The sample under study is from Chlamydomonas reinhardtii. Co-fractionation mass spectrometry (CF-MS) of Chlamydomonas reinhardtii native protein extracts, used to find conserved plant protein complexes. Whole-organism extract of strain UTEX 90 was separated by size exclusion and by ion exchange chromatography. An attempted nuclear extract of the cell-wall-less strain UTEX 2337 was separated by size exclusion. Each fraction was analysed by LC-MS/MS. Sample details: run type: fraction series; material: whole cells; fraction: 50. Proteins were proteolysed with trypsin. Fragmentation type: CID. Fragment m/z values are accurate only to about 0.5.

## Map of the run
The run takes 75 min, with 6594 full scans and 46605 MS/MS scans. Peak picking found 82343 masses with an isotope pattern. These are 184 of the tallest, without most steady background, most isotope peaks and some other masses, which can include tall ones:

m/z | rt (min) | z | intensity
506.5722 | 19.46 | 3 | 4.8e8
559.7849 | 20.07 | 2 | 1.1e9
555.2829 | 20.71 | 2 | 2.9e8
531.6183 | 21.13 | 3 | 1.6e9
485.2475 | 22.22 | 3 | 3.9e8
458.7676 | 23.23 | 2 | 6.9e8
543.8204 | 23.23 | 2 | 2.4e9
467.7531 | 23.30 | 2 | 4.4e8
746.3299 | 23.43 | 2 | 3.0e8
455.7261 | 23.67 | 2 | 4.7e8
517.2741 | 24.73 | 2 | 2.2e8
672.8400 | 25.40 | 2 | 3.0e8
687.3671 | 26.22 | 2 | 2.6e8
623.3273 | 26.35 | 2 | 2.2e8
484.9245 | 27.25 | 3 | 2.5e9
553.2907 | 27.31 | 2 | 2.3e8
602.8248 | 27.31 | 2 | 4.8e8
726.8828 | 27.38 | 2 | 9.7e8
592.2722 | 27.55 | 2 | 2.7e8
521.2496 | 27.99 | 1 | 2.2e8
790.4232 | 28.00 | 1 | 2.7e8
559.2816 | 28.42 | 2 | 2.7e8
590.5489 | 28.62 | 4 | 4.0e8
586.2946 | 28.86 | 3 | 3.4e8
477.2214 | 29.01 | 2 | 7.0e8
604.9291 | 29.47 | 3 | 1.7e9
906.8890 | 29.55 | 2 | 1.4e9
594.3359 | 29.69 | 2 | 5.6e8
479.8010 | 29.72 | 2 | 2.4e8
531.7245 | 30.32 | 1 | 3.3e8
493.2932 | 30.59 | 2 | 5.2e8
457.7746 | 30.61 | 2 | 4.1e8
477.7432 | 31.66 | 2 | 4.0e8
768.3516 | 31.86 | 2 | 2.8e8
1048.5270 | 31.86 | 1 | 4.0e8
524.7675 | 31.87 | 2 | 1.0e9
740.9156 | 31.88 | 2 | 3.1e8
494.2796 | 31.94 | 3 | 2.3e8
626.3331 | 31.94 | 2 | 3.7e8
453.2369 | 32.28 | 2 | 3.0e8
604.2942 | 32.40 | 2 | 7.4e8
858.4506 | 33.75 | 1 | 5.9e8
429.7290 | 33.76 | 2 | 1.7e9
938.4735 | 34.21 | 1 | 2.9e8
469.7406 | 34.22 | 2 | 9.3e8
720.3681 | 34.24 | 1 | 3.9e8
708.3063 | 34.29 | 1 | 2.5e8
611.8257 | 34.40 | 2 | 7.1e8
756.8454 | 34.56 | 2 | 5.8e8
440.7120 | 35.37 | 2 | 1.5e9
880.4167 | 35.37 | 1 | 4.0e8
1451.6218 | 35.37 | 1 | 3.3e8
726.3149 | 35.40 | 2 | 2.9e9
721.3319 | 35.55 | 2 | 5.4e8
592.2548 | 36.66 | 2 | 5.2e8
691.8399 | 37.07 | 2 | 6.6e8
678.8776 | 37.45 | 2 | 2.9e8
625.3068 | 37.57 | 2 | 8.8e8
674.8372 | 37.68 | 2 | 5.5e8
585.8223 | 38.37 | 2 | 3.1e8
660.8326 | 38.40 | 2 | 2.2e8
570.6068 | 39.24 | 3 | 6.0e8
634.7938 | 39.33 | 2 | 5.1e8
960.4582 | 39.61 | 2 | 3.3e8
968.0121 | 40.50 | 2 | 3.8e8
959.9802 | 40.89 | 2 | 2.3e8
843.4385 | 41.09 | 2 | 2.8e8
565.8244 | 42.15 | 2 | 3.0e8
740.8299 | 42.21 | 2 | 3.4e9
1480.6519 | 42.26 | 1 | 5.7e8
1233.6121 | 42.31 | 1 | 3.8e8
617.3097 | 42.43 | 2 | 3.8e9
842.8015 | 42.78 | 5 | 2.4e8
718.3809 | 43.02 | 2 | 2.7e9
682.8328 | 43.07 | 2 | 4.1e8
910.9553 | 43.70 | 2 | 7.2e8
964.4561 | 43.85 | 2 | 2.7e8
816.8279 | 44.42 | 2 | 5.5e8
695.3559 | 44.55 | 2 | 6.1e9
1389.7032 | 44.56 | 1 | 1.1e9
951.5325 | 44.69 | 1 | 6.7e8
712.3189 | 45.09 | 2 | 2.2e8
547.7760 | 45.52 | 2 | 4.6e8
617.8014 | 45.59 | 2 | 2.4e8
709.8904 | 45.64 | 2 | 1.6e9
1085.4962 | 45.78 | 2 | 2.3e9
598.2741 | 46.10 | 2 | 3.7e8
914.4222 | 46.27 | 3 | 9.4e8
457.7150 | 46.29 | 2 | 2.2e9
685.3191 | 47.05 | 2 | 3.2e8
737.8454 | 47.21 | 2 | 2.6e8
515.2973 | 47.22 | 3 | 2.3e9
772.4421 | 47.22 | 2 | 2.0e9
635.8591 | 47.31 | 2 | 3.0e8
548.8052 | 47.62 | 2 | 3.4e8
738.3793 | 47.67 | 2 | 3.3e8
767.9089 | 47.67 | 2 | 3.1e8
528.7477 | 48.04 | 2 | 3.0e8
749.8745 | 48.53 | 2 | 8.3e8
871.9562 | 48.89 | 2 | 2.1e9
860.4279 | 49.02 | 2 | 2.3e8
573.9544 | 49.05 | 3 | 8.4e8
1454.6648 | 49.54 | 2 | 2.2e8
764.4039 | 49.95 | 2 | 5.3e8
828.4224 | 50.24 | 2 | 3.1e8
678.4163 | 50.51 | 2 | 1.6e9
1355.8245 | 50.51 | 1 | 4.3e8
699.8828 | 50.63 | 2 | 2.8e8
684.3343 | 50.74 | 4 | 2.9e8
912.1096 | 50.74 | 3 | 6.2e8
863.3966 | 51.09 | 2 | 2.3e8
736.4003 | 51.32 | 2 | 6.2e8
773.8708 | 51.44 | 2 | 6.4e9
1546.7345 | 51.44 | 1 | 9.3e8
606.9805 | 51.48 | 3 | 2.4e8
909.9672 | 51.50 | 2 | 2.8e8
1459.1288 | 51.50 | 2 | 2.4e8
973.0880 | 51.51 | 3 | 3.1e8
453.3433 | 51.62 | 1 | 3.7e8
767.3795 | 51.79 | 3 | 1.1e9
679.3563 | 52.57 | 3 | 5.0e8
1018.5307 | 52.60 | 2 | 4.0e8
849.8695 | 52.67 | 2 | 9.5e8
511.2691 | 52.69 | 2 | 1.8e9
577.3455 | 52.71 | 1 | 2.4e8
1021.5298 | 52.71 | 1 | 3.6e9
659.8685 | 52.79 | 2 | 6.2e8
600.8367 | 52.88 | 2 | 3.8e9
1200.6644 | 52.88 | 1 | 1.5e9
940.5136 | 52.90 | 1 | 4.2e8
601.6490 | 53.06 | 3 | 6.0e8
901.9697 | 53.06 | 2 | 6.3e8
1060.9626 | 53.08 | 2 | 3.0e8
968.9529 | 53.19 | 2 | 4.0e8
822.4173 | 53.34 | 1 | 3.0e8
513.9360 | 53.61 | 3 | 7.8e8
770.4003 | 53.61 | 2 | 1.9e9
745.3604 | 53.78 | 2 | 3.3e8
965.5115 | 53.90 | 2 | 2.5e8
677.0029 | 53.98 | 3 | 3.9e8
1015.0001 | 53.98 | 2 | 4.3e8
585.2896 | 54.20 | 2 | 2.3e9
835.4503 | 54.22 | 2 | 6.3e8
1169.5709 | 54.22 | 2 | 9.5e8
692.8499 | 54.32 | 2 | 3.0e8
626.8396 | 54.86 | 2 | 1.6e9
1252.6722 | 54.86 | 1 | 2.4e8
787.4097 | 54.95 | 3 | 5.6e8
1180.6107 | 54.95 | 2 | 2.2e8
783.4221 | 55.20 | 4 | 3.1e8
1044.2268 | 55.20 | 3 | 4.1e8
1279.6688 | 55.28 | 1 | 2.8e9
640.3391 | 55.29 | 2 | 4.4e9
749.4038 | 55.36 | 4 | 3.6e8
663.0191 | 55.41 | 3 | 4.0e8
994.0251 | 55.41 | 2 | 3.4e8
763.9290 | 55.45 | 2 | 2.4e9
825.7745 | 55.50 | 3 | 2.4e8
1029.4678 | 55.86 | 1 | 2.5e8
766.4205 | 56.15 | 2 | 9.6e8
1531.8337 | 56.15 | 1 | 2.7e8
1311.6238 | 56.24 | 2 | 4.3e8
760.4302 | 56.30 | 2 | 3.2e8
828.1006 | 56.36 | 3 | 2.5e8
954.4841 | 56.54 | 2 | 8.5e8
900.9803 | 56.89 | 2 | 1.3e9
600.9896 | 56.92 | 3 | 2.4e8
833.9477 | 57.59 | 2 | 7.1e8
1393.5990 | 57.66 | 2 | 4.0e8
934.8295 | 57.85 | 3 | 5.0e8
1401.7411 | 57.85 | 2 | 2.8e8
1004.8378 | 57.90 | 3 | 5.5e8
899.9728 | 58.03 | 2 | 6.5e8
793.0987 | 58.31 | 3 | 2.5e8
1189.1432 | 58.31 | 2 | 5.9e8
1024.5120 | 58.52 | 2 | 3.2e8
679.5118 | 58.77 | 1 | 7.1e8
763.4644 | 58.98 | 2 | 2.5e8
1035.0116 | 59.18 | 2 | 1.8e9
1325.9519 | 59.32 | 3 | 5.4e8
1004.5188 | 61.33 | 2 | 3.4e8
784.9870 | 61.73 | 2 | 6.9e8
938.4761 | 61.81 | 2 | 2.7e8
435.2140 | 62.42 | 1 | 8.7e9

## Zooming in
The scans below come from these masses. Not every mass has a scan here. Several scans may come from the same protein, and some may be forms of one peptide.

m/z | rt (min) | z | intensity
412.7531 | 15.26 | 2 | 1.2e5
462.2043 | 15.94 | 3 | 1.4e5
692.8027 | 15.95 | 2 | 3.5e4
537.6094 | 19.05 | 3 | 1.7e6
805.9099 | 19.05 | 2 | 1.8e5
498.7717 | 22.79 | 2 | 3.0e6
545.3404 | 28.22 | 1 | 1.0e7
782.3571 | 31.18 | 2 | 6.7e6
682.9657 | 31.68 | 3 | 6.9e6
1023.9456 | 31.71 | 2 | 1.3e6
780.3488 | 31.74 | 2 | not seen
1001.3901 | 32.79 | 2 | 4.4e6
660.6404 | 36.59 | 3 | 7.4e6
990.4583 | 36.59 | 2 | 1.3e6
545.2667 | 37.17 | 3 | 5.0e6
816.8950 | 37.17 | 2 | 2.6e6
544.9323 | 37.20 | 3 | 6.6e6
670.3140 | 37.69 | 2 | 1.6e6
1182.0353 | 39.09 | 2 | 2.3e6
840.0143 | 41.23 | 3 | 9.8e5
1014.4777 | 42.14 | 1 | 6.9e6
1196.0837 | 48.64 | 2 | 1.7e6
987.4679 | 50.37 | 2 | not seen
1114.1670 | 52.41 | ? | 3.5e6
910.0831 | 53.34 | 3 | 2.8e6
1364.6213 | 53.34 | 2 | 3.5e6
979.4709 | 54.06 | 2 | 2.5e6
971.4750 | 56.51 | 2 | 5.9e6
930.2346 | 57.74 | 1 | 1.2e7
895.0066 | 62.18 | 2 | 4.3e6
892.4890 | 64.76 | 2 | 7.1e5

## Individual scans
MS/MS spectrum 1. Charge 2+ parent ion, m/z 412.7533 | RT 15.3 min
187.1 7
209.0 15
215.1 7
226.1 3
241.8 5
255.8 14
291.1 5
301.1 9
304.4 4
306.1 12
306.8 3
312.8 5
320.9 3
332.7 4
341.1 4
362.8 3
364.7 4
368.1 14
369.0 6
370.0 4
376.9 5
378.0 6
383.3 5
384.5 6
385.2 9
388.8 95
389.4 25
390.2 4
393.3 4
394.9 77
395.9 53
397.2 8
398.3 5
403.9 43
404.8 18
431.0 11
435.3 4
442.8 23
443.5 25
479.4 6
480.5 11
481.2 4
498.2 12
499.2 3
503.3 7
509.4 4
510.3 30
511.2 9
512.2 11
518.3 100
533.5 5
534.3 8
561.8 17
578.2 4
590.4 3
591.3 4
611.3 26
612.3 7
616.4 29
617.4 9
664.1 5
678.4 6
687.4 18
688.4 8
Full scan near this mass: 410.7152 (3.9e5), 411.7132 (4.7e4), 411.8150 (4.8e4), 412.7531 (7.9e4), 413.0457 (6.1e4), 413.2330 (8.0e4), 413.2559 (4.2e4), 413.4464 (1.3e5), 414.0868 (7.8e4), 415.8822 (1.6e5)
Assignment: HALLVGSK (fairly confident, 90%)
Protein: EGF-like domain-containing protein (CHLRE_12g489300v5, A0A2K3D287)
Ion assignments:
- 209.0: b2
- 291.1: y3
- 403.9: precursor-18^2
- 435.3: b4
- 503.3: y5
- 534.3: b5
- 591.3: b6
- 616.4: y6
- 617.4: y6 13C
- 678.4: b7
- 687.4: y7
- 688.4: y7 13C

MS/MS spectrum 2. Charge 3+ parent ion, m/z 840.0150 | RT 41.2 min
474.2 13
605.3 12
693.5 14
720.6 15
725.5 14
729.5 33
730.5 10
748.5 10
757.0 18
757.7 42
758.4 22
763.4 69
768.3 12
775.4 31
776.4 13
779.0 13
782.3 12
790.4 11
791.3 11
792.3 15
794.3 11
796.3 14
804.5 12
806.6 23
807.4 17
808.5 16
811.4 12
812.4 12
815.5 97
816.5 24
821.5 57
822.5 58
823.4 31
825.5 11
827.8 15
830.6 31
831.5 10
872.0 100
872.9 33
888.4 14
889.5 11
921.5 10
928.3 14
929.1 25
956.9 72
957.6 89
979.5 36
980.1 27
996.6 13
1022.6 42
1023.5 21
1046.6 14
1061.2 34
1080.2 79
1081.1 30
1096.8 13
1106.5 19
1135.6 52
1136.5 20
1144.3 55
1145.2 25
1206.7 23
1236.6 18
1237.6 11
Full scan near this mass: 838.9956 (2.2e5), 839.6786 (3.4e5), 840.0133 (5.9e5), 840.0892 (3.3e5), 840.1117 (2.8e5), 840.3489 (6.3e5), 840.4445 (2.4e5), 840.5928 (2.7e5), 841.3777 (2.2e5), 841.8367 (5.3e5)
Assignment: VMQDMGLLDEDDEDDAGGHGGAGGR picked at isotope +1 (confident, 99%)
Protein: Uncharacterized protein (CHLRE_01g032150v5, A0A2K3E6T1)
Ion assignments:
- 474.2: y6 or b4
- 605.3: b5
- 693.5: y15^2
- 725.5: y9
- 757.7: y16^2
- 763.4: y23^3
- 775.4: b7
- 776.4: b7 13C
- 796.3: y10
- 815.5: y17^2
- 872.0: y18^2
- 888.4: b8
- 928.3: y19^2
- 956.9: y20^2
- 1022.6: y21^2 or b19^2
- 1080.2: y22^2
- 1144.3: y23^2

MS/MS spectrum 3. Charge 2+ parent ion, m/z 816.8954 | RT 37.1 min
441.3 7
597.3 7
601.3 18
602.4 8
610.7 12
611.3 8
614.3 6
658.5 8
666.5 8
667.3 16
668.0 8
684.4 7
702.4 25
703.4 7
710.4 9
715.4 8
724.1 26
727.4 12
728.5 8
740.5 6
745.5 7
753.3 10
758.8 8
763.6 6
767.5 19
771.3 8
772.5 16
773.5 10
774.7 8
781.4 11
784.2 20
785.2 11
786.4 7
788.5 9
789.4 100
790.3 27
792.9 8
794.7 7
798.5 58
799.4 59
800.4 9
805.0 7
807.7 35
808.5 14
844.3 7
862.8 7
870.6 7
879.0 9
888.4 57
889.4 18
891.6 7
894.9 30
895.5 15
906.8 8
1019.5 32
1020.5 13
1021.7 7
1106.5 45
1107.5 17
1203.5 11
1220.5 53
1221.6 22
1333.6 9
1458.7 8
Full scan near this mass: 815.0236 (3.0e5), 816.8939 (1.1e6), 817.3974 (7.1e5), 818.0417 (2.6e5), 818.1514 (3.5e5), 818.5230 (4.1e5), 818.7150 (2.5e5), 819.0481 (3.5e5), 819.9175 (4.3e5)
Assignment: VSLLNSMVSTC[+57.0215]HER (confident, 99%)
Protein: Mitochondrial import inner membrane translocase subunit (CHLRE_12g514900v5, A8JHD2)
Ion assignments:
- 441.3: y3
- 597.3: b6-17
- 601.3: y4
- 602.4: y4 13C
- 614.3: b6
- 658.5: y11-18^2
- 667.3: y11^2
- 684.4: y5-18
- 702.4: y5
- 703.4: y5 13C
- 724.1: y12^2
- 727.4: b7-18
- 745.5: b7
- 767.5: y13^2
- 771.3: y6-18
- 789.4: y6
- 790.3: y6 13C
- 807.7: precursor-18^2
- 888.4: y7
- 889.4: y7 13C
- 1019.5: y8
- 1020.5: y8 13C
- 1106.5: y9
- 1107.5: y9 13C
- 1203.5: y10-17
- 1220.5: y10
- 1221.6: y10 13C
- 1333.6: y11
- 1458.7: b13

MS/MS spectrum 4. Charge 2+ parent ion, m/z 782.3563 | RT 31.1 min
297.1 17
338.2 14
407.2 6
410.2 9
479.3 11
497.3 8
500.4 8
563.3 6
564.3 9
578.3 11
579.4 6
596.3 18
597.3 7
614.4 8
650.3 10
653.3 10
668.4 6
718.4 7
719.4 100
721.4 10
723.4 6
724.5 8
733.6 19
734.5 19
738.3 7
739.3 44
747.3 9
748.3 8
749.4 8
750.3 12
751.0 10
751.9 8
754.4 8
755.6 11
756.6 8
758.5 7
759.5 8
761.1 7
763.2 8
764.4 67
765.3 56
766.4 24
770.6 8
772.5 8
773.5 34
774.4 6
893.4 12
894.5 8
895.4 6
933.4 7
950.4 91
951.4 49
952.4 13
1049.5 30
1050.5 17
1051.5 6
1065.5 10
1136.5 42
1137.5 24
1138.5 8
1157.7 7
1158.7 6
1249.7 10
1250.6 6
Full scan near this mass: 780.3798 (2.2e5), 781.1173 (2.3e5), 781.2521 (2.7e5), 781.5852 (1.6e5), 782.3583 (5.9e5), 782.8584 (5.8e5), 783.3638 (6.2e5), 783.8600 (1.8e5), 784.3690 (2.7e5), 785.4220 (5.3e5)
Assignment: EGQLSVGENSC[+57.0215]LDR (confident, 99%)
Protein: Mitochondrial import inner membrane translocase subunit (CHLRE_12g514900v5, A8JHD2)
Ion assignments:
- 297.1: b3-18
- 410.2: b4-18
- 497.3: b5-18
- 563.3: y4
- 596.3: b6-18
- 614.4: b6
- 650.3: y5
- 653.3: b7-18
- 747.3: y6-17
- 764.4: y6
- 773.5: precursor-18^2
- 893.4: y7
- 894.5: y7 13C
- 933.4: y8-17
- 950.4: y8
- 951.4: y8 13C
- 1049.5: y9
- 1050.5: y9 13C
- 1136.5: y10
- 1137.5: y10 13C
- 1249.7: y11
- 1250.6: y11 13C

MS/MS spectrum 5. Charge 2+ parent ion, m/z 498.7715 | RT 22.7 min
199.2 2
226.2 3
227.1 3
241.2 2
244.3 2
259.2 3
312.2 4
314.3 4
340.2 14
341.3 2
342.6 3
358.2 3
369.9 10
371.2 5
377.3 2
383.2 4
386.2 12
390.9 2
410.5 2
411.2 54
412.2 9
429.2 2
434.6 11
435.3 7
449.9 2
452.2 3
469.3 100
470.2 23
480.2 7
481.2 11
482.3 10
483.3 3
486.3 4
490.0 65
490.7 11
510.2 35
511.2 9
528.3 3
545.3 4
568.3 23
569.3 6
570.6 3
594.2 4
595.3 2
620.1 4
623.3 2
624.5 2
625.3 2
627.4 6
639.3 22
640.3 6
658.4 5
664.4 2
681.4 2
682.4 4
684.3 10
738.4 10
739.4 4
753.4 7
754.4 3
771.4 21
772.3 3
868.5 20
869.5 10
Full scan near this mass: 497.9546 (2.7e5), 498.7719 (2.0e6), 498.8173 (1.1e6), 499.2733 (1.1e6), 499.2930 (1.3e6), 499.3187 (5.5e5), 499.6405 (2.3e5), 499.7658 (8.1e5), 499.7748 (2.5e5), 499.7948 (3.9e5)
Assignment: GAWPGRAGPK (leaning, 70%); GAPWGRAGPK (doubtful, 10%)
Protein: Sigma 54 modulation/S30EA ribosomal protein C-terminal domain-containing protein (CHLRE_05g237450v5, A0A2K3DSW0), if the peptide is right
Ion assignments (best match):
- 226.2: y2-18
- 227.1: y2-17
- 244.3: y2
- 434.6: y8^2
- 469.3: b5
- 470.2: b5 13C
- 490.0: precursor-18^2
- 528.3: y5
- 568.3: y6-17
- 569.3: y6-17 13C
- 625.3: b6
- 682.4: y7
- 753.4: b8
- 754.4: b8 13C
- 868.5: y8
- 869.5: y8 13C

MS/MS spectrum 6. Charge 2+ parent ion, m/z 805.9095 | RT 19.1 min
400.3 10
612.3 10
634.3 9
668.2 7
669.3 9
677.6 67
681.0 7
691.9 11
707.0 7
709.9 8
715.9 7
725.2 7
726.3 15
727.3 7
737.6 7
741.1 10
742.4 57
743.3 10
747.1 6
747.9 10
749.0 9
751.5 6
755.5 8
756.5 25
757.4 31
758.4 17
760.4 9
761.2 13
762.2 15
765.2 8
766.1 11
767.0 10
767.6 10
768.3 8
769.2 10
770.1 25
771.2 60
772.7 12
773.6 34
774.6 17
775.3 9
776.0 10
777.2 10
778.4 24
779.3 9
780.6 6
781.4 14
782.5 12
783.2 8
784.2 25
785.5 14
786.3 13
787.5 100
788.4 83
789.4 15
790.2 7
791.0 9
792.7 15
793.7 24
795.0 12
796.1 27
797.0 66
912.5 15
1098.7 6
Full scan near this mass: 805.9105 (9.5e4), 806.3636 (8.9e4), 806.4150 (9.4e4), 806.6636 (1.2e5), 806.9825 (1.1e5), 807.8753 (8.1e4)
Assignment: EGAPGTSVSVNPDKPR (confident, 99%)
Protein: Selenoprotein H (CHLRE_02g120301v5, A0A2K3E3M3)
Ion assignments:
- 400.3: y3
- 612.3: y5
- 677.6: y13^2
- 726.3: y6
- 727.3: y6 13C
- 768.3: b9-18
- 797.0: precursor-18^2
- 912.5: y8
- 1098.7: y10

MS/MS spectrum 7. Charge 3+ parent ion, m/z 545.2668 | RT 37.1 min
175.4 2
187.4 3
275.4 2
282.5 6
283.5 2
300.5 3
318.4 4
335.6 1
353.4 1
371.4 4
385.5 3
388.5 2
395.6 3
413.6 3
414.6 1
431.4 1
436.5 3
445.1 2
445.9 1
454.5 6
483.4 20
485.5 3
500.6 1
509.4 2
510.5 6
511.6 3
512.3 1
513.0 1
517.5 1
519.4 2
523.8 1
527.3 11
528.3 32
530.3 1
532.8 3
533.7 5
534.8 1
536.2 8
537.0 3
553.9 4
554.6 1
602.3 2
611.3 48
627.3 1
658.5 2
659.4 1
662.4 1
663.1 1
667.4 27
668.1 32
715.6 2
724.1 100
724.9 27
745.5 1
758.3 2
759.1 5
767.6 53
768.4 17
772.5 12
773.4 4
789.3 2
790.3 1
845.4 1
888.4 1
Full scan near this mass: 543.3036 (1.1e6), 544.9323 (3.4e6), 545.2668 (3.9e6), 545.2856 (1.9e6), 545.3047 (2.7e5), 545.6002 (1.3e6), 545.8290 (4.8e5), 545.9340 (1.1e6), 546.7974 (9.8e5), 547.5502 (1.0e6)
Assignment: VSLLNSMVSTC[+57.0215]HER picked at isotope +1 (confident, 99%)
Protein: Mitochondrial import inner membrane translocase subunit (CHLRE_12g514900v5, A8JHD2)
Ion assignments:
- 187.4: b2
- 282.5: b3-18
- 300.5: b3
- 385.5: a4
- 413.6: b4
- 527.3: b5
- 553.9: y9^2
- 611.3: y10^2
- 667.4: y11^2
- 724.1: y12^2
- 767.6: y13^2
- 772.5: y6-17
- 773.4: y6-17 13C

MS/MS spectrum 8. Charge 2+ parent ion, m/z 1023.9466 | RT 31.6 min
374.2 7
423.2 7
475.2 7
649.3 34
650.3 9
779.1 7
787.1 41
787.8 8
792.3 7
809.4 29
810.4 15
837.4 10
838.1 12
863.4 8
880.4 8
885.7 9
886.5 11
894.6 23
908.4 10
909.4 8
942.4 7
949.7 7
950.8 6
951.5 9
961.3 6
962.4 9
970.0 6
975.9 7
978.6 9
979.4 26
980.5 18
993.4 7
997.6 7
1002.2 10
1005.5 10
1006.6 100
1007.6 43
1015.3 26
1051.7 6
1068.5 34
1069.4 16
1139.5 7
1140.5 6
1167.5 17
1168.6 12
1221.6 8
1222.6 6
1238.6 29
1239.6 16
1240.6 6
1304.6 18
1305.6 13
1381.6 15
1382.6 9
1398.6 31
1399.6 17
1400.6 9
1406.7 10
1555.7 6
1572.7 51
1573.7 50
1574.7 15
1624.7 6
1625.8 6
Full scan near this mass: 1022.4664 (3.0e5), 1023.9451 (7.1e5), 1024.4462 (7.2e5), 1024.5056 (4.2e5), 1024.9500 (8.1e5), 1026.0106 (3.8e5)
Assignment: C[+57.0215]VNTPGNHVC[+57.0215]VC[+57.0215]PEFEK (confident, 99%)
Protein: EGF-like domain-containing protein (CHLRE_12g489300v5, A0A2K3D287)
Ion assignments:
- 374.2: b3
- 423.2: y3
- 475.2: b4
- 649.3: y5
- 650.3: y5 13C
- 787.1: y13^2
- 792.3: y6-17
- 809.4: y6
- 810.4: y6 13C
- 837.4: y14^2
- 863.4: b8-17
- 880.4: b8
- 886.5: b15^2
- 894.6: y15^2
- 908.4: y7
- 961.3: b9-18
- 962.4: b9-17
- 979.4: b9
- 980.5: b9 13C
- 1068.5: y8
- 1069.4: y8 13C
- 1139.5: b10
- 1140.5: b10 13C
- 1167.5: y9
- 1168.6: y9 13C
- 1221.6: b11-17
- 1222.6: b11-17 13C
- 1238.6: b11
- 1239.6: b11 13C
- 1304.6: y10
- 1305.6: y10 13C
- 1381.6: b12-17
- 1382.6: b12-17 13C
- 1398.6: b12
- 1399.6: b12 13C
- 1555.7: y13-17
- 1572.7: y13
- 1573.7: y13 13C
- 1624.7: b14
- 1625.8: b14 13C

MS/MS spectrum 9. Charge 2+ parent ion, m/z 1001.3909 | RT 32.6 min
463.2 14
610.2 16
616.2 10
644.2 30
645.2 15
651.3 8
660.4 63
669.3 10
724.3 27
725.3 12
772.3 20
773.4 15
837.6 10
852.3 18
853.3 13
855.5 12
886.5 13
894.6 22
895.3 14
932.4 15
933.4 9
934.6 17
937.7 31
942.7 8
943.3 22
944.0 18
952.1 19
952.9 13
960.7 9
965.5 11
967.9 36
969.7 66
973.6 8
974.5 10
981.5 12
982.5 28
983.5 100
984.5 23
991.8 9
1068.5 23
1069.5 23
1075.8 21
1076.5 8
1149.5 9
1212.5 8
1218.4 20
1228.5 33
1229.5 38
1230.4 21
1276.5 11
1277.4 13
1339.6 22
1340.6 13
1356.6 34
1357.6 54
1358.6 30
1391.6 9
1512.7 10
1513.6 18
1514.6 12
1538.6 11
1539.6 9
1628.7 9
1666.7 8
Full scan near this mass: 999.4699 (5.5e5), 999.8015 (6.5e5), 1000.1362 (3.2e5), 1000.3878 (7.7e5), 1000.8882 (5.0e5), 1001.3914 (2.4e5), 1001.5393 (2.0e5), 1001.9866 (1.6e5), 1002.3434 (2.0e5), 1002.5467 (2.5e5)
Assignment: DPC[+57.0215]DGVQC[+57.0215]SEQN[+0.9840]FQC[+57.0215]R picked at isotope +1 (leaning, 65%); DPC[+57.0215]DGVQC[+57.0215]SEQ[+0.9840]NFQC[+57.0215]R picked at isotope +1 (doubtful, 20%)
Protein: EGF-like domain-containing protein (CHLRE_12g489300v5, A0A2K3D287)
Ion assignments (best match):
- 463.2: y3
- 610.2: y4
- 616.2: a6
- 644.2: b6
- 645.2: b6 13C
- 725.3: y5
- 772.3: b7
- 853.3: y6
- 932.4: b8
- 933.4: b8 13C
- 943.3: y15^2
- 965.5: y7-17
- 982.5: y7
- 991.8: precursor-18^2
- 1069.5: y8
- 1212.5: y9-17
- 1229.5: y9
- 1230.4: y9 13C
- 1276.5: b11
- 1357.6: y10
- 1358.6: y10 13C
- 1391.6: b12
- 1513.6: y12
- 1514.6: y12 13C
- 1538.6: b13
- 1539.6: b13 13C
- 1628.7: y13
- 1666.7: b14

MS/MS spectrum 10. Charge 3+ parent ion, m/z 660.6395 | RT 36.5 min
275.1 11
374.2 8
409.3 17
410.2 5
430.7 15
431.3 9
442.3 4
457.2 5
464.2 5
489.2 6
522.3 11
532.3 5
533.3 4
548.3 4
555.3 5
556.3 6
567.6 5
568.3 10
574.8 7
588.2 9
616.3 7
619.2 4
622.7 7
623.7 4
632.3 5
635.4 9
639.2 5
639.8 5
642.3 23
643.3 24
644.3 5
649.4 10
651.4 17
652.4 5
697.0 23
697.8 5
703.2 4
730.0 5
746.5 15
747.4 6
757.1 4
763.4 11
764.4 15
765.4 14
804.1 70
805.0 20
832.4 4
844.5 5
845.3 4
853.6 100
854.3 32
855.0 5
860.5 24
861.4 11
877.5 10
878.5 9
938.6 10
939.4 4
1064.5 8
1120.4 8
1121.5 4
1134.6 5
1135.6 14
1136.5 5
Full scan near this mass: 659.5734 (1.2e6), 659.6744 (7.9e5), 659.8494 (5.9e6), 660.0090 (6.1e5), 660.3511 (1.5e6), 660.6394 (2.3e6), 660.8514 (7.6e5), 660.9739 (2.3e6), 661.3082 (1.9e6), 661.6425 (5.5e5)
Assignment: NC[+57.0215]VDVDEC[+57.0215]QPGAILPHR (confident, 99%)
Protein: EGF-like domain-containing protein (CHLRE_12g489300v5, A0A2K3D287)
Ion assignments:
- 275.1: b2
- 374.2: b3
- 409.3: y3
- 410.2: y3 13C
- 430.7: y8^2
- 489.2: b4
- 522.3: y4
- 574.8: y10^2
- 588.2: b5
- 635.4: y5
- 697.0: y12^2
- 703.2: b6
- 730.0: b13^2
- 746.5: y13^2 or y7-17
- 763.4: y7
- 804.1: y14^2
- 832.4: b7
- 853.6: y15^2
- 860.5: y8
- 861.4: y8 13C
- 1120.4: b9
- 1121.5: b9 13C

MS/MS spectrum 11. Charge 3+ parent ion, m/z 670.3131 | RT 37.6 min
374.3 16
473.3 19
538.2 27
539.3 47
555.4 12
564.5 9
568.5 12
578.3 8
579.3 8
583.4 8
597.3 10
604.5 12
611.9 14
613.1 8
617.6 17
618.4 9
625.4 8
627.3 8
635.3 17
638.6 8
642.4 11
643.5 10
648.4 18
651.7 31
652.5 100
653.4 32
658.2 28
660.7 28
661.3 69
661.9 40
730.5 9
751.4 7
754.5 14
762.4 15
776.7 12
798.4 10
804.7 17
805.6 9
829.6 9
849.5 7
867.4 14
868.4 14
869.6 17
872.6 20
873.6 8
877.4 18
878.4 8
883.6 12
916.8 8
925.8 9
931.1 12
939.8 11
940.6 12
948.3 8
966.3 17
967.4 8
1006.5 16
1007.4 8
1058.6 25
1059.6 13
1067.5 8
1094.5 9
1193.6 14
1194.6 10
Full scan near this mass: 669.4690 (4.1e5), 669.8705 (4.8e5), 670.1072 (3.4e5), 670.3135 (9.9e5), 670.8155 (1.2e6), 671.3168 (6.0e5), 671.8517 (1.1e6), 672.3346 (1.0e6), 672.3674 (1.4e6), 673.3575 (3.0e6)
Assignment: unassigned

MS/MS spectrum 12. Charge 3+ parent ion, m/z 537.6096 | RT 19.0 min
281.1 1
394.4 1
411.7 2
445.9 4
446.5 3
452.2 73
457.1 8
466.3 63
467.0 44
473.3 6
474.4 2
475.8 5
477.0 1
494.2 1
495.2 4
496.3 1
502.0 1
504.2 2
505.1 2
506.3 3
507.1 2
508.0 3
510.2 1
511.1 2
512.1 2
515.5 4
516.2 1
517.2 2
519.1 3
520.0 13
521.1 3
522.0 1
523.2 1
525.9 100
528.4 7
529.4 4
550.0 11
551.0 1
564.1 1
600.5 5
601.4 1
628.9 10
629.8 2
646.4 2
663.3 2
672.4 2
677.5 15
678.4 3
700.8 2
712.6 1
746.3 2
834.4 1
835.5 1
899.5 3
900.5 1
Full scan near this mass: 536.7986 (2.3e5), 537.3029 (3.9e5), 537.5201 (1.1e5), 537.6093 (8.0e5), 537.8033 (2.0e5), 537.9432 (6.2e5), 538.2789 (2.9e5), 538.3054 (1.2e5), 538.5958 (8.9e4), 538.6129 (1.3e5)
Assignment: EGAPGTSVSVNPDKPR (fairly confident, 90%)
Protein: Selenoprotein H (CHLRE_02g120301v5, A0A2K3E3M3)
Ion assignments:
- 452.2: y13^3
- 457.1: y8^2
- 495.2: b6-18
- 496.3: b6-18 13C
- 506.3: y9^2
- 515.5: y4
- 550.0: y10^2
- 628.9: y12^2
- 677.5: y13^2

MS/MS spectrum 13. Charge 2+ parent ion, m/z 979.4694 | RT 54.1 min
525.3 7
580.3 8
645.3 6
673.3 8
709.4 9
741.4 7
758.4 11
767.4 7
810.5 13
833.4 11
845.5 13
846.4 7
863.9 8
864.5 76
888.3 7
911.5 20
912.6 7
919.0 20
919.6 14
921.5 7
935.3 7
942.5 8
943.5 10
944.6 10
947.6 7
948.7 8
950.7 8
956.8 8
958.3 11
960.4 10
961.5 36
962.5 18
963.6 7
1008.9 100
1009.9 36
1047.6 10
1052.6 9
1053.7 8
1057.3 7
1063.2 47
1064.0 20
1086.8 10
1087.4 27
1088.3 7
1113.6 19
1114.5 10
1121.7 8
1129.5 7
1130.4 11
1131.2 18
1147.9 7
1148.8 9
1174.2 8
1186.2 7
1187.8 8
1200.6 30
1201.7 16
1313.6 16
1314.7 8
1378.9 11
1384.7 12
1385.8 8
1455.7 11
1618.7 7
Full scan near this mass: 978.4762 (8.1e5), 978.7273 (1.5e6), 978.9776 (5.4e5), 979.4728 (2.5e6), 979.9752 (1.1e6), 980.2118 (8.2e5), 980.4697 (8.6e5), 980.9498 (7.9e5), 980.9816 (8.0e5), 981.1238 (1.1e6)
Assignment: NM[+15.9949]VAAAALSMATTELEYR (confident, 99%)
Protein: Mitochondrial import inner membrane translocase subunit (CHLRE_12g514900v5, A8JHD2)
Ion assignments:
- 580.3: y4
- 645.3: b7
- 709.4: y5
- 741.4: b8-17
- 758.4: b8
- 810.5: y6
- 845.5: b9
- 846.4: b9 13C
- 911.5: y7
- 912.6: y7 13C
- 1047.6: b11
- 1113.6: y9
- 1114.5: y9 13C
- 1200.6: y10
- 1201.7: y10 13C
- 1313.6: y11
- 1314.7: y11 13C
- 1384.7: y12
- 1385.8: y12 13C
- 1455.7: y13

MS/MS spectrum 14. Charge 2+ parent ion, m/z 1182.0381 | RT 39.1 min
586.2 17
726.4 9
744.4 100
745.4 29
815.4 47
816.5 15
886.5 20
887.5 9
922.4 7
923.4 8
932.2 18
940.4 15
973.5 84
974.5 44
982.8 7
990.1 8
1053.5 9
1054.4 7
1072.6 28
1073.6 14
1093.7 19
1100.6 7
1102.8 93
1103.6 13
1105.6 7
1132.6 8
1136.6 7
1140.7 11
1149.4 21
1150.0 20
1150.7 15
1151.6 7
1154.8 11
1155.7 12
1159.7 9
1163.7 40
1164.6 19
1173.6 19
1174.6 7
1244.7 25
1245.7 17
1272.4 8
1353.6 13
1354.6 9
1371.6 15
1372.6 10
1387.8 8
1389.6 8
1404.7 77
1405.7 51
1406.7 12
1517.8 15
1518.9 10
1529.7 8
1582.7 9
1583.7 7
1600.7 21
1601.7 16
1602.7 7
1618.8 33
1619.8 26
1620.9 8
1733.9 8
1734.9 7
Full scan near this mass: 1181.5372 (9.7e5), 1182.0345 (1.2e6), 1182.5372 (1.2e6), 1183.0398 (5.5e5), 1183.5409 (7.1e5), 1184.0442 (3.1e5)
Assignment: GTPEDEDTIC[+57.0215]ATVSAAPYHTAR picked at isotope +1 (confident, 99%)
Protein: EGF-like domain-containing protein (CHLRE_12g489300v5, A0A2K3D287)
Ion assignments:
- 726.4: y6-18 or b7-18
- 744.4: y6
- 745.4: y6 13C
- 815.4: y7
- 816.5: y7 13C
- 886.5: y8
- 887.5: y8 13C
- 932.2: y17^2
- 940.4: b9-18
- 973.5: y9
- 974.5: y9 13C
- 1072.6: y10
- 1073.6: y10 13C
- 1100.6: b10-18
- 1102.8: y20^2
- 1155.7: y11-18
- 1173.6: y11
- 1174.6: y11 13C
- 1244.7: y12
- 1245.7: y12 13C
- 1272.4: b12-18
- 1371.6: b13-18
- 1372.6: b13-18 13C
- 1387.8: y13-17
- 1389.6: b13
- 1404.7: y13
- 1405.7: y13 13C
- 1517.8: y14
- 1518.9: y14 13C
- 1529.7: b15-18
- 1600.7: b16-18
- 1601.7: b16-18 13C
- 1618.8: y15
- 1619.8: y15 13C
- 1733.9: y16
- 1734.9: y16 13C

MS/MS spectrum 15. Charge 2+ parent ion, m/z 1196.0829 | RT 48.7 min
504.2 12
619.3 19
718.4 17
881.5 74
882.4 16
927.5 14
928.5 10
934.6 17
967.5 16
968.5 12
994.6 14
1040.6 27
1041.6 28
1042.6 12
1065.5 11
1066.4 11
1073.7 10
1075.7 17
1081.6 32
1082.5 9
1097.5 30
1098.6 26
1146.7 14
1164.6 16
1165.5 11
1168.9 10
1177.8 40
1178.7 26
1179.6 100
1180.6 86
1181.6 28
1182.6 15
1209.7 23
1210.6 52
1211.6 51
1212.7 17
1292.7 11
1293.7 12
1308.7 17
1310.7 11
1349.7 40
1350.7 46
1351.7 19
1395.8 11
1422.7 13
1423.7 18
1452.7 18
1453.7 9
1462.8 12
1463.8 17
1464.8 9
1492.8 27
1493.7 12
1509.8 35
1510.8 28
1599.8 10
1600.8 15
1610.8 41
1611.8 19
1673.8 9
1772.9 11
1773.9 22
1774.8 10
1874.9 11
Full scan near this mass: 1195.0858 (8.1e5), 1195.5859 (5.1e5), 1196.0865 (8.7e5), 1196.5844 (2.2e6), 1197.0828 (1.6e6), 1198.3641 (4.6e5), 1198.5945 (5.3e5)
Assignment: LQQFTYTGGSVQSIYVDNTNR (confident, 99%)
Protein: Uncharacterized protein (CHLRE_01g032150v5, A0A2K3E6T1)
Ion assignments:
- 504.2: y4
- 619.3: y5
- 718.4: y6
- 881.5: y7
- 882.4: b7
- 994.6: y8
- 1065.5: b10-18
- 1075.7: y19^2
- 1081.6: y9
- 1082.5: y9 13C
- 1164.6: b11-18
- 1165.5: b11-18 13C
- 1209.7: y10
- 1292.7: b12-18
- 1293.7: b12-17
- 1308.7: y11
- 1310.7: b12
- 1395.8: y12
- 1452.7: y13
- 1453.7: y13 13C
- 1492.8: b14-18
- 1509.8: y14
- 1610.8: y15
- 1611.8: y15 13C
- 1673.8: b15
- 1772.9: b16
- 1773.9: y16
- 1774.8: y16 13C
- 1874.9: y17

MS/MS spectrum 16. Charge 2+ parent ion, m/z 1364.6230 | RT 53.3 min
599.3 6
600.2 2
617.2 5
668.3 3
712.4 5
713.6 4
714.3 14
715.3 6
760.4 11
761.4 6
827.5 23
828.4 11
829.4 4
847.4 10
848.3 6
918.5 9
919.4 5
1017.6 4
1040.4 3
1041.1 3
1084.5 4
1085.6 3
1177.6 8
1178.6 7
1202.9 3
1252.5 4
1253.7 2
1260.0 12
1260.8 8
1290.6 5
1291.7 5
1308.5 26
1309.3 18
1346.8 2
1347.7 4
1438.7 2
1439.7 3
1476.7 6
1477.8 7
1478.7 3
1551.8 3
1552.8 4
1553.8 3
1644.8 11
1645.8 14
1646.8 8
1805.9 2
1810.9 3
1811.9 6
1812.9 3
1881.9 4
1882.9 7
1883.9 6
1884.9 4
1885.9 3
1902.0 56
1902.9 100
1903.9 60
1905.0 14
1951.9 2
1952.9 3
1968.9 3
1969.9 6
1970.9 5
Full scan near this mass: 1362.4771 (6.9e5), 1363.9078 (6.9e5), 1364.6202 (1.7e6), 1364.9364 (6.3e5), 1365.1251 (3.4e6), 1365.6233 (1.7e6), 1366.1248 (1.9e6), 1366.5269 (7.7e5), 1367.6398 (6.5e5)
Assignment: LPPC[+57.0215]MLDPC[+57.0215]PAGEIC[+57.0215]VASPNWSTR (confident, 99%)
Protein: EGF-like domain-containing protein (CHLRE_12g489300v5, A0A2K3D287)
Ion assignments:
- 599.3: b5
- 600.2: b5 13C
- 712.4: b6
- 760.4: y6
- 761.4: y6 13C
- 827.5: b7
- 828.4: b7 13C
- 847.4: y7
- 848.3: y7 13C
- 918.5: y8
- 919.4: y8 13C
- 1017.6: y9
- 1084.5: b9
- 1085.6: b9 13C
- 1177.6: y10
- 1252.5: b11
- 1253.7: b11 13C
- 1260.0: y22^2
- 1290.6: y11
- 1308.5: y23^2
- 1438.7: b13
- 1476.7: y13
- 1477.8: y13 13C
- 1551.8: b14
- 1644.8: y15
- 1810.9: b16
- 1881.9: b17
- 1902.0: y17
- 1951.9: b18-17
- 1952.9: b18-17 13C
- 1968.9: b18

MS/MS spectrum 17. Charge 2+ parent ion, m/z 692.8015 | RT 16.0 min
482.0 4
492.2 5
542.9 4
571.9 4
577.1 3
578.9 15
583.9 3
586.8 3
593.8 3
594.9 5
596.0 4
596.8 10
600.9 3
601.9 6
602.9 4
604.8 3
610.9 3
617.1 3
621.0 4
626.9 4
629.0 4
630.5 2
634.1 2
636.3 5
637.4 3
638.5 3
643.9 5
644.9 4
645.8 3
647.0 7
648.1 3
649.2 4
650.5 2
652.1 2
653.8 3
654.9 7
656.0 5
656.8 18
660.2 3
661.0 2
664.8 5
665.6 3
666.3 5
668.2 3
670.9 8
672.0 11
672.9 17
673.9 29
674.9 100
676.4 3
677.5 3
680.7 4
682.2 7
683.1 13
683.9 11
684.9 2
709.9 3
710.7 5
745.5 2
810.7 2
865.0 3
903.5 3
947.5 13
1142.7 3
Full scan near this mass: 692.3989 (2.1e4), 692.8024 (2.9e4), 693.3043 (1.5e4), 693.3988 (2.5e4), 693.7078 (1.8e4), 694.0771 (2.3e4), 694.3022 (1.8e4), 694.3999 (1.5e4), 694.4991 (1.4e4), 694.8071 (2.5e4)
Assignment: IDC[+57.0215]SEC[+57.0215]KPGYR (fairly confident, 90%)
Protein: EGF-like domain-containing protein (CHLRE_12g489300v5, A0A2K3D287)
Ion assignments:
- 492.2: y4
- 578.9: y9^2
- 596.8: b10-18^2

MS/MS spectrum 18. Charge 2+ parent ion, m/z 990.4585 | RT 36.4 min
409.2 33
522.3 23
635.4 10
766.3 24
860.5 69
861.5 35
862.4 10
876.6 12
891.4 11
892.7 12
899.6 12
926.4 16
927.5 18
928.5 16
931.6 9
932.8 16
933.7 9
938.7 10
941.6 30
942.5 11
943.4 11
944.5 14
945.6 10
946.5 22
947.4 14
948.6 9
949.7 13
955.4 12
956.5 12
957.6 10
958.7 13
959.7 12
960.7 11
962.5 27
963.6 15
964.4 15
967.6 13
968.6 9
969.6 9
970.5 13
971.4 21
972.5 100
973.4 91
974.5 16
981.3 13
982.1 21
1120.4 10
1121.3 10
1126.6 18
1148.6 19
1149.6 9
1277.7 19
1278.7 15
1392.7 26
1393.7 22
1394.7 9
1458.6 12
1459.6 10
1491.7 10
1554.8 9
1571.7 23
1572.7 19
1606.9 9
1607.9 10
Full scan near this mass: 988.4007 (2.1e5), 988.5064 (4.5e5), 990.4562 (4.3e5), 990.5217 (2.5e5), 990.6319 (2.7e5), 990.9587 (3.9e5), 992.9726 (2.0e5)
The same neutral mass as scan 10, in a different charge state and at about the same time. The peaks in common include that scan's b9, y3, y4, y5 and y8.
Assignment: NC[+57.0215]VDVDEC[+57.0215]QPGAILPHR (confident, 99%)
Protein: EGF-like domain-containing protein (CHLRE_12g489300v5, A0A2K3D287)
Ion assignments:
- 409.2: y3
- 522.3: y4
- 635.4: y5
- 860.5: y8
- 861.5: y8 13C
- 964.4: a8
- 981.3: precursor-18^2
- 1120.4: b9
- 1148.6: y10
- 1149.6: y10 13C
- 1277.7: y11
- 1278.7: y11 13C
- 1392.7: y12
- 1393.7: y12 13C
- 1458.6: b13
- 1459.6: b13 13C
- 1491.7: y13
- 1571.7: b14
- 1572.7: b14 13C
- 1606.9: y14
- 1607.9: y14 13C

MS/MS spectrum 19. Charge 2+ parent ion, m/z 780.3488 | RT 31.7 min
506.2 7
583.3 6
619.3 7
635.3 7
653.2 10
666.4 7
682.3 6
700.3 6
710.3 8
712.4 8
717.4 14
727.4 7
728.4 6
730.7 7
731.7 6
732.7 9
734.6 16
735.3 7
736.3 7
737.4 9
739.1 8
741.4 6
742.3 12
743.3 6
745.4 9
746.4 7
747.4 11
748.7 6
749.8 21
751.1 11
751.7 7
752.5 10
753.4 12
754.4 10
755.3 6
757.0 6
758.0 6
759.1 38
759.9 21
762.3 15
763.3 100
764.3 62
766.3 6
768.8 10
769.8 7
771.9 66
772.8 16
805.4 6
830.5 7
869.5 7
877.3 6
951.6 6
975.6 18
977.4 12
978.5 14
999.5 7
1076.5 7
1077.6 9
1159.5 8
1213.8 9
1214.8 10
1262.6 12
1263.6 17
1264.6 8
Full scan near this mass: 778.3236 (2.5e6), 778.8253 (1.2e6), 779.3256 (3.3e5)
Assignment: HC[+57.0215]WVTAADDDTIR (confident, 99%)
Protein: Uncharacterized protein (CHLRE_01g032150v5, A0A2K3E6T1)
Ion assignments:
- 583.3: b4
- 619.3: y5
- 666.4: b5-18
- 717.4: y6-17
- 727.4: a6
- 737.4: b6-18
- 805.4: y7
- 977.4: y9
- 1076.5: y10
- 1262.6: y11

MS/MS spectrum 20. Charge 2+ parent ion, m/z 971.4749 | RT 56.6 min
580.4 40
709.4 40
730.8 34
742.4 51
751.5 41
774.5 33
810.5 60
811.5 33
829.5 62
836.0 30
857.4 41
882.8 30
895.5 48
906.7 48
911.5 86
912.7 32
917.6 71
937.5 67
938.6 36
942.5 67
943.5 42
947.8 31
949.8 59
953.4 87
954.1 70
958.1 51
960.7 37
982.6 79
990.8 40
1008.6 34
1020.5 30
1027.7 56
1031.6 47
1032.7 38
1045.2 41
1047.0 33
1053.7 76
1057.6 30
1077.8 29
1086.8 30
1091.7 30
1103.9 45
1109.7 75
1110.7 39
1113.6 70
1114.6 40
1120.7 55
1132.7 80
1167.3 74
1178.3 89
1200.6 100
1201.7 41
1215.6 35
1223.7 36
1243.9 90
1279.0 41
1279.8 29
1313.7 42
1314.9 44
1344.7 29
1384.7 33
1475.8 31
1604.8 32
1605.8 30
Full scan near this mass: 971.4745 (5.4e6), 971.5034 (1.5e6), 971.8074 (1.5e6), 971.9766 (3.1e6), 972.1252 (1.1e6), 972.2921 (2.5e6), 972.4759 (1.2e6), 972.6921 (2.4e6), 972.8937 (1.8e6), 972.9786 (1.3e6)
Against scan 13, the neutral mass is about 15.99 Da lighter. Shared peaks include that scan's y4, y5, y6, y7, y9, y10, y11 and y12. Moved by the same mass: scan 13's b8 to 742.4, b9 to 829.5, b11 to 1031.6.
Assignment: NMVAAAALSMATTELEYR (confident, 99%)
Protein: Mitochondrial import inner membrane translocase subunit (CHLRE_12g514900v5, A8JHD2)
Ion assignments:
- 580.4: y4
- 709.4: y5
- 742.4: b8
- 810.5: y6
- 811.5: y6 13C
- 829.5: b9
- 911.5: y7
- 912.7: y7 13C
- 982.6: y8
- 1031.6: b11
- 1032.7: b11 13C
- 1113.6: y9
- 1114.6: y9 13C
- 1132.7: b12
- 1200.6: y10
- 1201.7: y10 13C
- 1313.7: y11
- 1344.7: b14-18
- 1384.7: y12
- 1475.8: b15
- 1604.8: b16
- 1605.8: b16 13C

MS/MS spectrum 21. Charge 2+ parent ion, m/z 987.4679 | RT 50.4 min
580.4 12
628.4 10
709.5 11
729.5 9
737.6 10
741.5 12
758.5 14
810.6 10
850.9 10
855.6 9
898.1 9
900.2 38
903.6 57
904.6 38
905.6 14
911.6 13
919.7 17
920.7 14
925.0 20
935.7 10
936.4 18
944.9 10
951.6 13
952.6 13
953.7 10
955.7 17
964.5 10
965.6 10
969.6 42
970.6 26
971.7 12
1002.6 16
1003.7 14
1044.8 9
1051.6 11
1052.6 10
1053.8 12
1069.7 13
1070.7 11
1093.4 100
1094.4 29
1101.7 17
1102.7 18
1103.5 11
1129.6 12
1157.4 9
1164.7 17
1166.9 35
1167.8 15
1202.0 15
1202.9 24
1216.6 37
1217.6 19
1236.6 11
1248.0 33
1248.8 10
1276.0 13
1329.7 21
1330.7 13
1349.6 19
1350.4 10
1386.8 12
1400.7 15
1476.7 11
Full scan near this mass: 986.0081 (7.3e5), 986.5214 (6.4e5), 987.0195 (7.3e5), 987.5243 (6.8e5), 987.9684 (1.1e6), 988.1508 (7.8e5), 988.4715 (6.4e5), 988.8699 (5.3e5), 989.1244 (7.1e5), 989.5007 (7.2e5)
Against scan 13, this peptide measures about 16.00 Da heavier. The peaks in common include that scan's b8, y4, y5, y6 and y7. Shifted by that mass: that scan's y9 to 1129.6, y10 to 1216.6, y11 to 1329.7, y12 to 1400.7.
Assignment: NM[+15.9949]VAAAALSM[+15.9949]ATTELEYR (fairly confident, 90%)
Protein: Mitochondrial import inner membrane translocase subunit (CHLRE_12g514900v5, A8JHD2)
Ion assignments:
- 580.4: y4
- 628.4: b7-17
- 709.5: y5
- 741.5: b8-17
- 758.5: b8
- 810.6: y6
- 911.6: y7
- 964.5: y8-18 or a10
- 965.6: y8-17
- 1129.6: y9
- 1164.7: b12
- 1216.6: y10
- 1217.6: y10 13C
- 1329.7: y11
- 1330.7: y11 13C
- 1400.7: y12

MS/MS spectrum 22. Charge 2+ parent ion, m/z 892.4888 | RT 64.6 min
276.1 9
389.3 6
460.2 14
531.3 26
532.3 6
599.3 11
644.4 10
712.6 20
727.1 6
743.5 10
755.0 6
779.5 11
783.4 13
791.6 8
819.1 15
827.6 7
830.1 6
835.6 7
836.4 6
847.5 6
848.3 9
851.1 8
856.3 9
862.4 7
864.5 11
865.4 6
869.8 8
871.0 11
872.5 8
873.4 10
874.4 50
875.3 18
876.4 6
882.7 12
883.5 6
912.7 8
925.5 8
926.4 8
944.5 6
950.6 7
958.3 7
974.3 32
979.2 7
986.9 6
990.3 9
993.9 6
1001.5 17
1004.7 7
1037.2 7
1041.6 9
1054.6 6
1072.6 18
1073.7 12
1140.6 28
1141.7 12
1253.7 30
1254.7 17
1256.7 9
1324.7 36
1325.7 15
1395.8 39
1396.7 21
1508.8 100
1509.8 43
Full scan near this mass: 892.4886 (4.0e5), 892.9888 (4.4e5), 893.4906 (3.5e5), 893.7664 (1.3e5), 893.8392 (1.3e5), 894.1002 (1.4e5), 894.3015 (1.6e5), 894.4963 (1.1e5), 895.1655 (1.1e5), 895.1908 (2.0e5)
Assignment: ALDVEALAEEVLAALKE (confident, 99%)
Protein: Selenoprotein H (CHLRE_02g120301v5, A0A2K3E3M3)
Ion assignments:
- 276.1: y2
- 389.3: y3
- 460.2: y4
- 531.3: y5
- 532.3: y5 13C
- 599.3: b6
- 644.4: y6
- 743.5: y7
- 783.4: b8
- 791.6: y15-18^2
- 819.1: b16^2
- 872.5: y8
- 1001.5: y9
- 1041.6: b10
- 1054.6: y10-18
- 1072.6: y10
- 1073.7: y10 13C
- 1140.6: b11
- 1141.7: b11 13C
- 1253.7: b12
- 1254.7: b12 13C
- 1256.7: y12
- 1324.7: b13
- 1325.7: b13 13C
- 1395.8: b14
- 1396.7: b14 13C
- 1508.8: b15
- 1509.8: b15 13C

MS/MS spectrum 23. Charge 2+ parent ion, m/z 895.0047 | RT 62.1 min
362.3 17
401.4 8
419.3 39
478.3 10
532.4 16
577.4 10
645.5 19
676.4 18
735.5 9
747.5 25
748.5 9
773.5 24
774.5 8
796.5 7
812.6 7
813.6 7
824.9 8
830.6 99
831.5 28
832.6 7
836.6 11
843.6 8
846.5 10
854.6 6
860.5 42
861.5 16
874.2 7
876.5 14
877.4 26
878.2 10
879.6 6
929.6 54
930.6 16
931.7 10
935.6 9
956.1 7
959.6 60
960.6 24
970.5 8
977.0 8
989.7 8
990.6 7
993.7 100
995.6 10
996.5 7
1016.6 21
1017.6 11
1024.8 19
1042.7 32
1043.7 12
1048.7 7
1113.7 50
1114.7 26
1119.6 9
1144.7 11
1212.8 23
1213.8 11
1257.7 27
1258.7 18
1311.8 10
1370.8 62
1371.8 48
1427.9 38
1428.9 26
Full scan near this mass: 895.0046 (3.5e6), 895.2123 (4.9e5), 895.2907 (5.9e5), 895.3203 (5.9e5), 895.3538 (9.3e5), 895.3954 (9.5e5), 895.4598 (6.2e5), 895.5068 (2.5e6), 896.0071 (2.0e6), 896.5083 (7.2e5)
Assignment: YWQVVAIVGQLLGSQK (confident, 99%)
Protein: Mitochondrial import inner membrane translocase subunit (CHLRE_12g514900v5, A8JHD2)
Ion assignments:
- 362.3: y3
- 401.4: y4-18
- 419.3: y4
- 478.3: b3
- 532.4: y5
- 577.4: b4
- 645.5: y6
- 676.4: b5
- 747.5: b6
- 748.5: b6 13C
- 773.5: y7
- 774.5: y7 13C
- 812.6: y8-18
- 830.6: y8
- 831.5: y8 13C
- 843.6: b7-17
- 860.5: b7
- 861.5: b7 13C
- 929.6: y9
- 930.6: y9 13C
- 959.6: b8
- 960.6: b8 13C
- 1016.6: b9
- 1017.6: b9 13C
- 1042.7: y10
- 1043.7: y10 13C
- 1113.7: y11
- 1114.7: y11 13C
- 1144.7: b10
- 1212.8: y12
- 1213.8: y12 13C
- 1257.7: b11
- 1258.7: b11 13C
- 1311.8: y13
- 1370.8: b12
- 1371.8: b12 13C
- 1427.9: b13
- 1428.9: b13 13C

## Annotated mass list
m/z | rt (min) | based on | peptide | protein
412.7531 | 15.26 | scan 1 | HALLVGSK | EGF-like domain-containing protein (A0A2K3D287)
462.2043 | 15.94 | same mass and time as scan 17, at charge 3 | IDC[+57.0215]SEC[+57.0215]KPGYR | EGF-like domain-containing protein (A0A2K3D287)
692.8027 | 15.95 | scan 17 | IDC[+57.0215]SEC[+57.0215]KPGYR | EGF-like domain-containing protein (A0A2K3D287)
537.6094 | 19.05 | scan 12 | EGAPGTSVSVNPDKPR | Selenoprotein H (A0A2K3E3M3)
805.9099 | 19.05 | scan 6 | EGAPGTSVSVNPDKPR | Selenoprotein H (A0A2K3E3M3)
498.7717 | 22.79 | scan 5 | GAWPGRAGPK (uncertain) | Sigma 54 modulation/S30EA ribosomal protein C-terminal domain-containing protein (A0A2K3DSW0), if the peptide is right
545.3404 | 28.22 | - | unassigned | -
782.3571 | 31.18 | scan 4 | EGQLSVGENSC[+57.0215]LDR | Mitochondrial import inner membrane translocase subunit (A8JHD2)
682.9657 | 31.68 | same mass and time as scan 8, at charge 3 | C[+57.0215]VNTPGNHVC[+57.0215]VC[+57.0215]PEFEK | EGF-like domain-containing protein (A0A2K3D287)
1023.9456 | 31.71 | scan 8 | C[+57.0215]VNTPGNHVC[+57.0215]VC[+57.0215]PEFEK | EGF-like domain-containing protein (A0A2K3D287)
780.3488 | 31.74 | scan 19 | HC[+57.0215]WVTAADDDTIR | Uncharacterized protein (A0A2K3E6T1)
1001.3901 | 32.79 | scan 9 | DPC[+57.0215]DGVQC[+57.0215]SEQN[+0.9840]FQC[+57.0215]R picked at isotope +1 (uncertain) | EGF-like domain-containing protein (A0A2K3D287)
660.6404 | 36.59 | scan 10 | NC[+57.0215]VDVDEC[+57.0215]QPGAILPHR | EGF-like domain-containing protein (A0A2K3D287)
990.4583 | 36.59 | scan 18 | NC[+57.0215]VDVDEC[+57.0215]QPGAILPHR | EGF-like domain-containing protein (A0A2K3D287)
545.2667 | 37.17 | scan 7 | VSLLNSMVSTC[+57.0215]HER picked at isotope +1 | Mitochondrial import inner membrane translocase subunit (A8JHD2)
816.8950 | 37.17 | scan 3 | VSLLNSMVSTC[+57.0215]HER | Mitochondrial import inner membrane translocase subunit (A8JHD2)
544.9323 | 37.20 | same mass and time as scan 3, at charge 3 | VSLLNSMVSTC[+57.0215]HER | Mitochondrial import inner membrane translocase subunit (A8JHD2)
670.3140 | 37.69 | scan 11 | unassigned | -
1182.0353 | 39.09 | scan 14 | GTPEDEDTIC[+57.0215]ATVSAAPYHTAR picked at isotope +1 | EGF-like domain-containing protein (A0A2K3D287)
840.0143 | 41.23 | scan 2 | VMQDMGLLDEDDEDDAGGHGGAGGR picked at isotope +1 | Uncharacterized protein (A0A2K3E6T1)
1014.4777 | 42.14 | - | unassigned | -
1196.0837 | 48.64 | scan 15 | LQQFTYTGGSVQSIYVDNTNR | Uncharacterized protein (A0A2K3E6T1)
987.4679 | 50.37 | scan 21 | NM[+15.9949]VAAAALSM[+15.9949]ATTELEYR | Mitochondrial import inner membrane translocase subunit (A8JHD2)
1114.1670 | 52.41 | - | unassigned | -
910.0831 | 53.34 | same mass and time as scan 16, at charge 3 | LPPC[+57.0215]MLDPC[+57.0215]PAGEIC[+57.0215]VASPNWSTR | EGF-like domain-containing protein (A0A2K3D287)
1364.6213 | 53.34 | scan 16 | LPPC[+57.0215]MLDPC[+57.0215]PAGEIC[+57.0215]VASPNWSTR | EGF-like domain-containing protein (A0A2K3D287)
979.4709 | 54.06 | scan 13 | NM[+15.9949]VAAAALSMATTELEYR | Mitochondrial import inner membrane translocase subunit (A8JHD2)
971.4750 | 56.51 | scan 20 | NMVAAAALSMATTELEYR | Mitochondrial import inner membrane translocase subunit (A8JHD2)
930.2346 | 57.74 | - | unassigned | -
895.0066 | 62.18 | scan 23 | YWQVVAIVGQLLGSQK | Mitochondrial import inner membrane translocase subunit (A8JHD2)
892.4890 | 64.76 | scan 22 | ALDVEALAEEVLAALKE | Selenoprotein H (A0A2K3E3M3)

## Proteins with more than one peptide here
- Scans 1, 8, 9, 10, 14, 16, 17 and 18: 7 peptides of EGF-like domain-containing protein (CHLRE_12g489300v5, A0A2K3D287). These scans cover residues 45-63, 71-92, 115-131, 138-154, 233-256 and 458-473 of its 1063 residues.
- Scans 2, 15 and 19: 3 peptides of Uncharacterized protein (CHLRE_01g032150v5, A0A2K3E6T1). These scans cover residues 609-621, 630-650 and 768-792 of its 900 residues.
- Scans 3, 4, 7, 13, 20, 21 and 23: 4 peptides of Mitochondrial import inner membrane translocase subunit (CHLRE_12g514900v5, A8JHD2). These scans cover residues 10-41, 49-62 and 67-82 of its 83 residues.
- Scans 6, 12 and 22: 2 peptides of Selenoprotein H (CHLRE_02g120301v5, A0A2K3E3M3). These scans cover residues 31-46 and 75-91 of its 91 residues.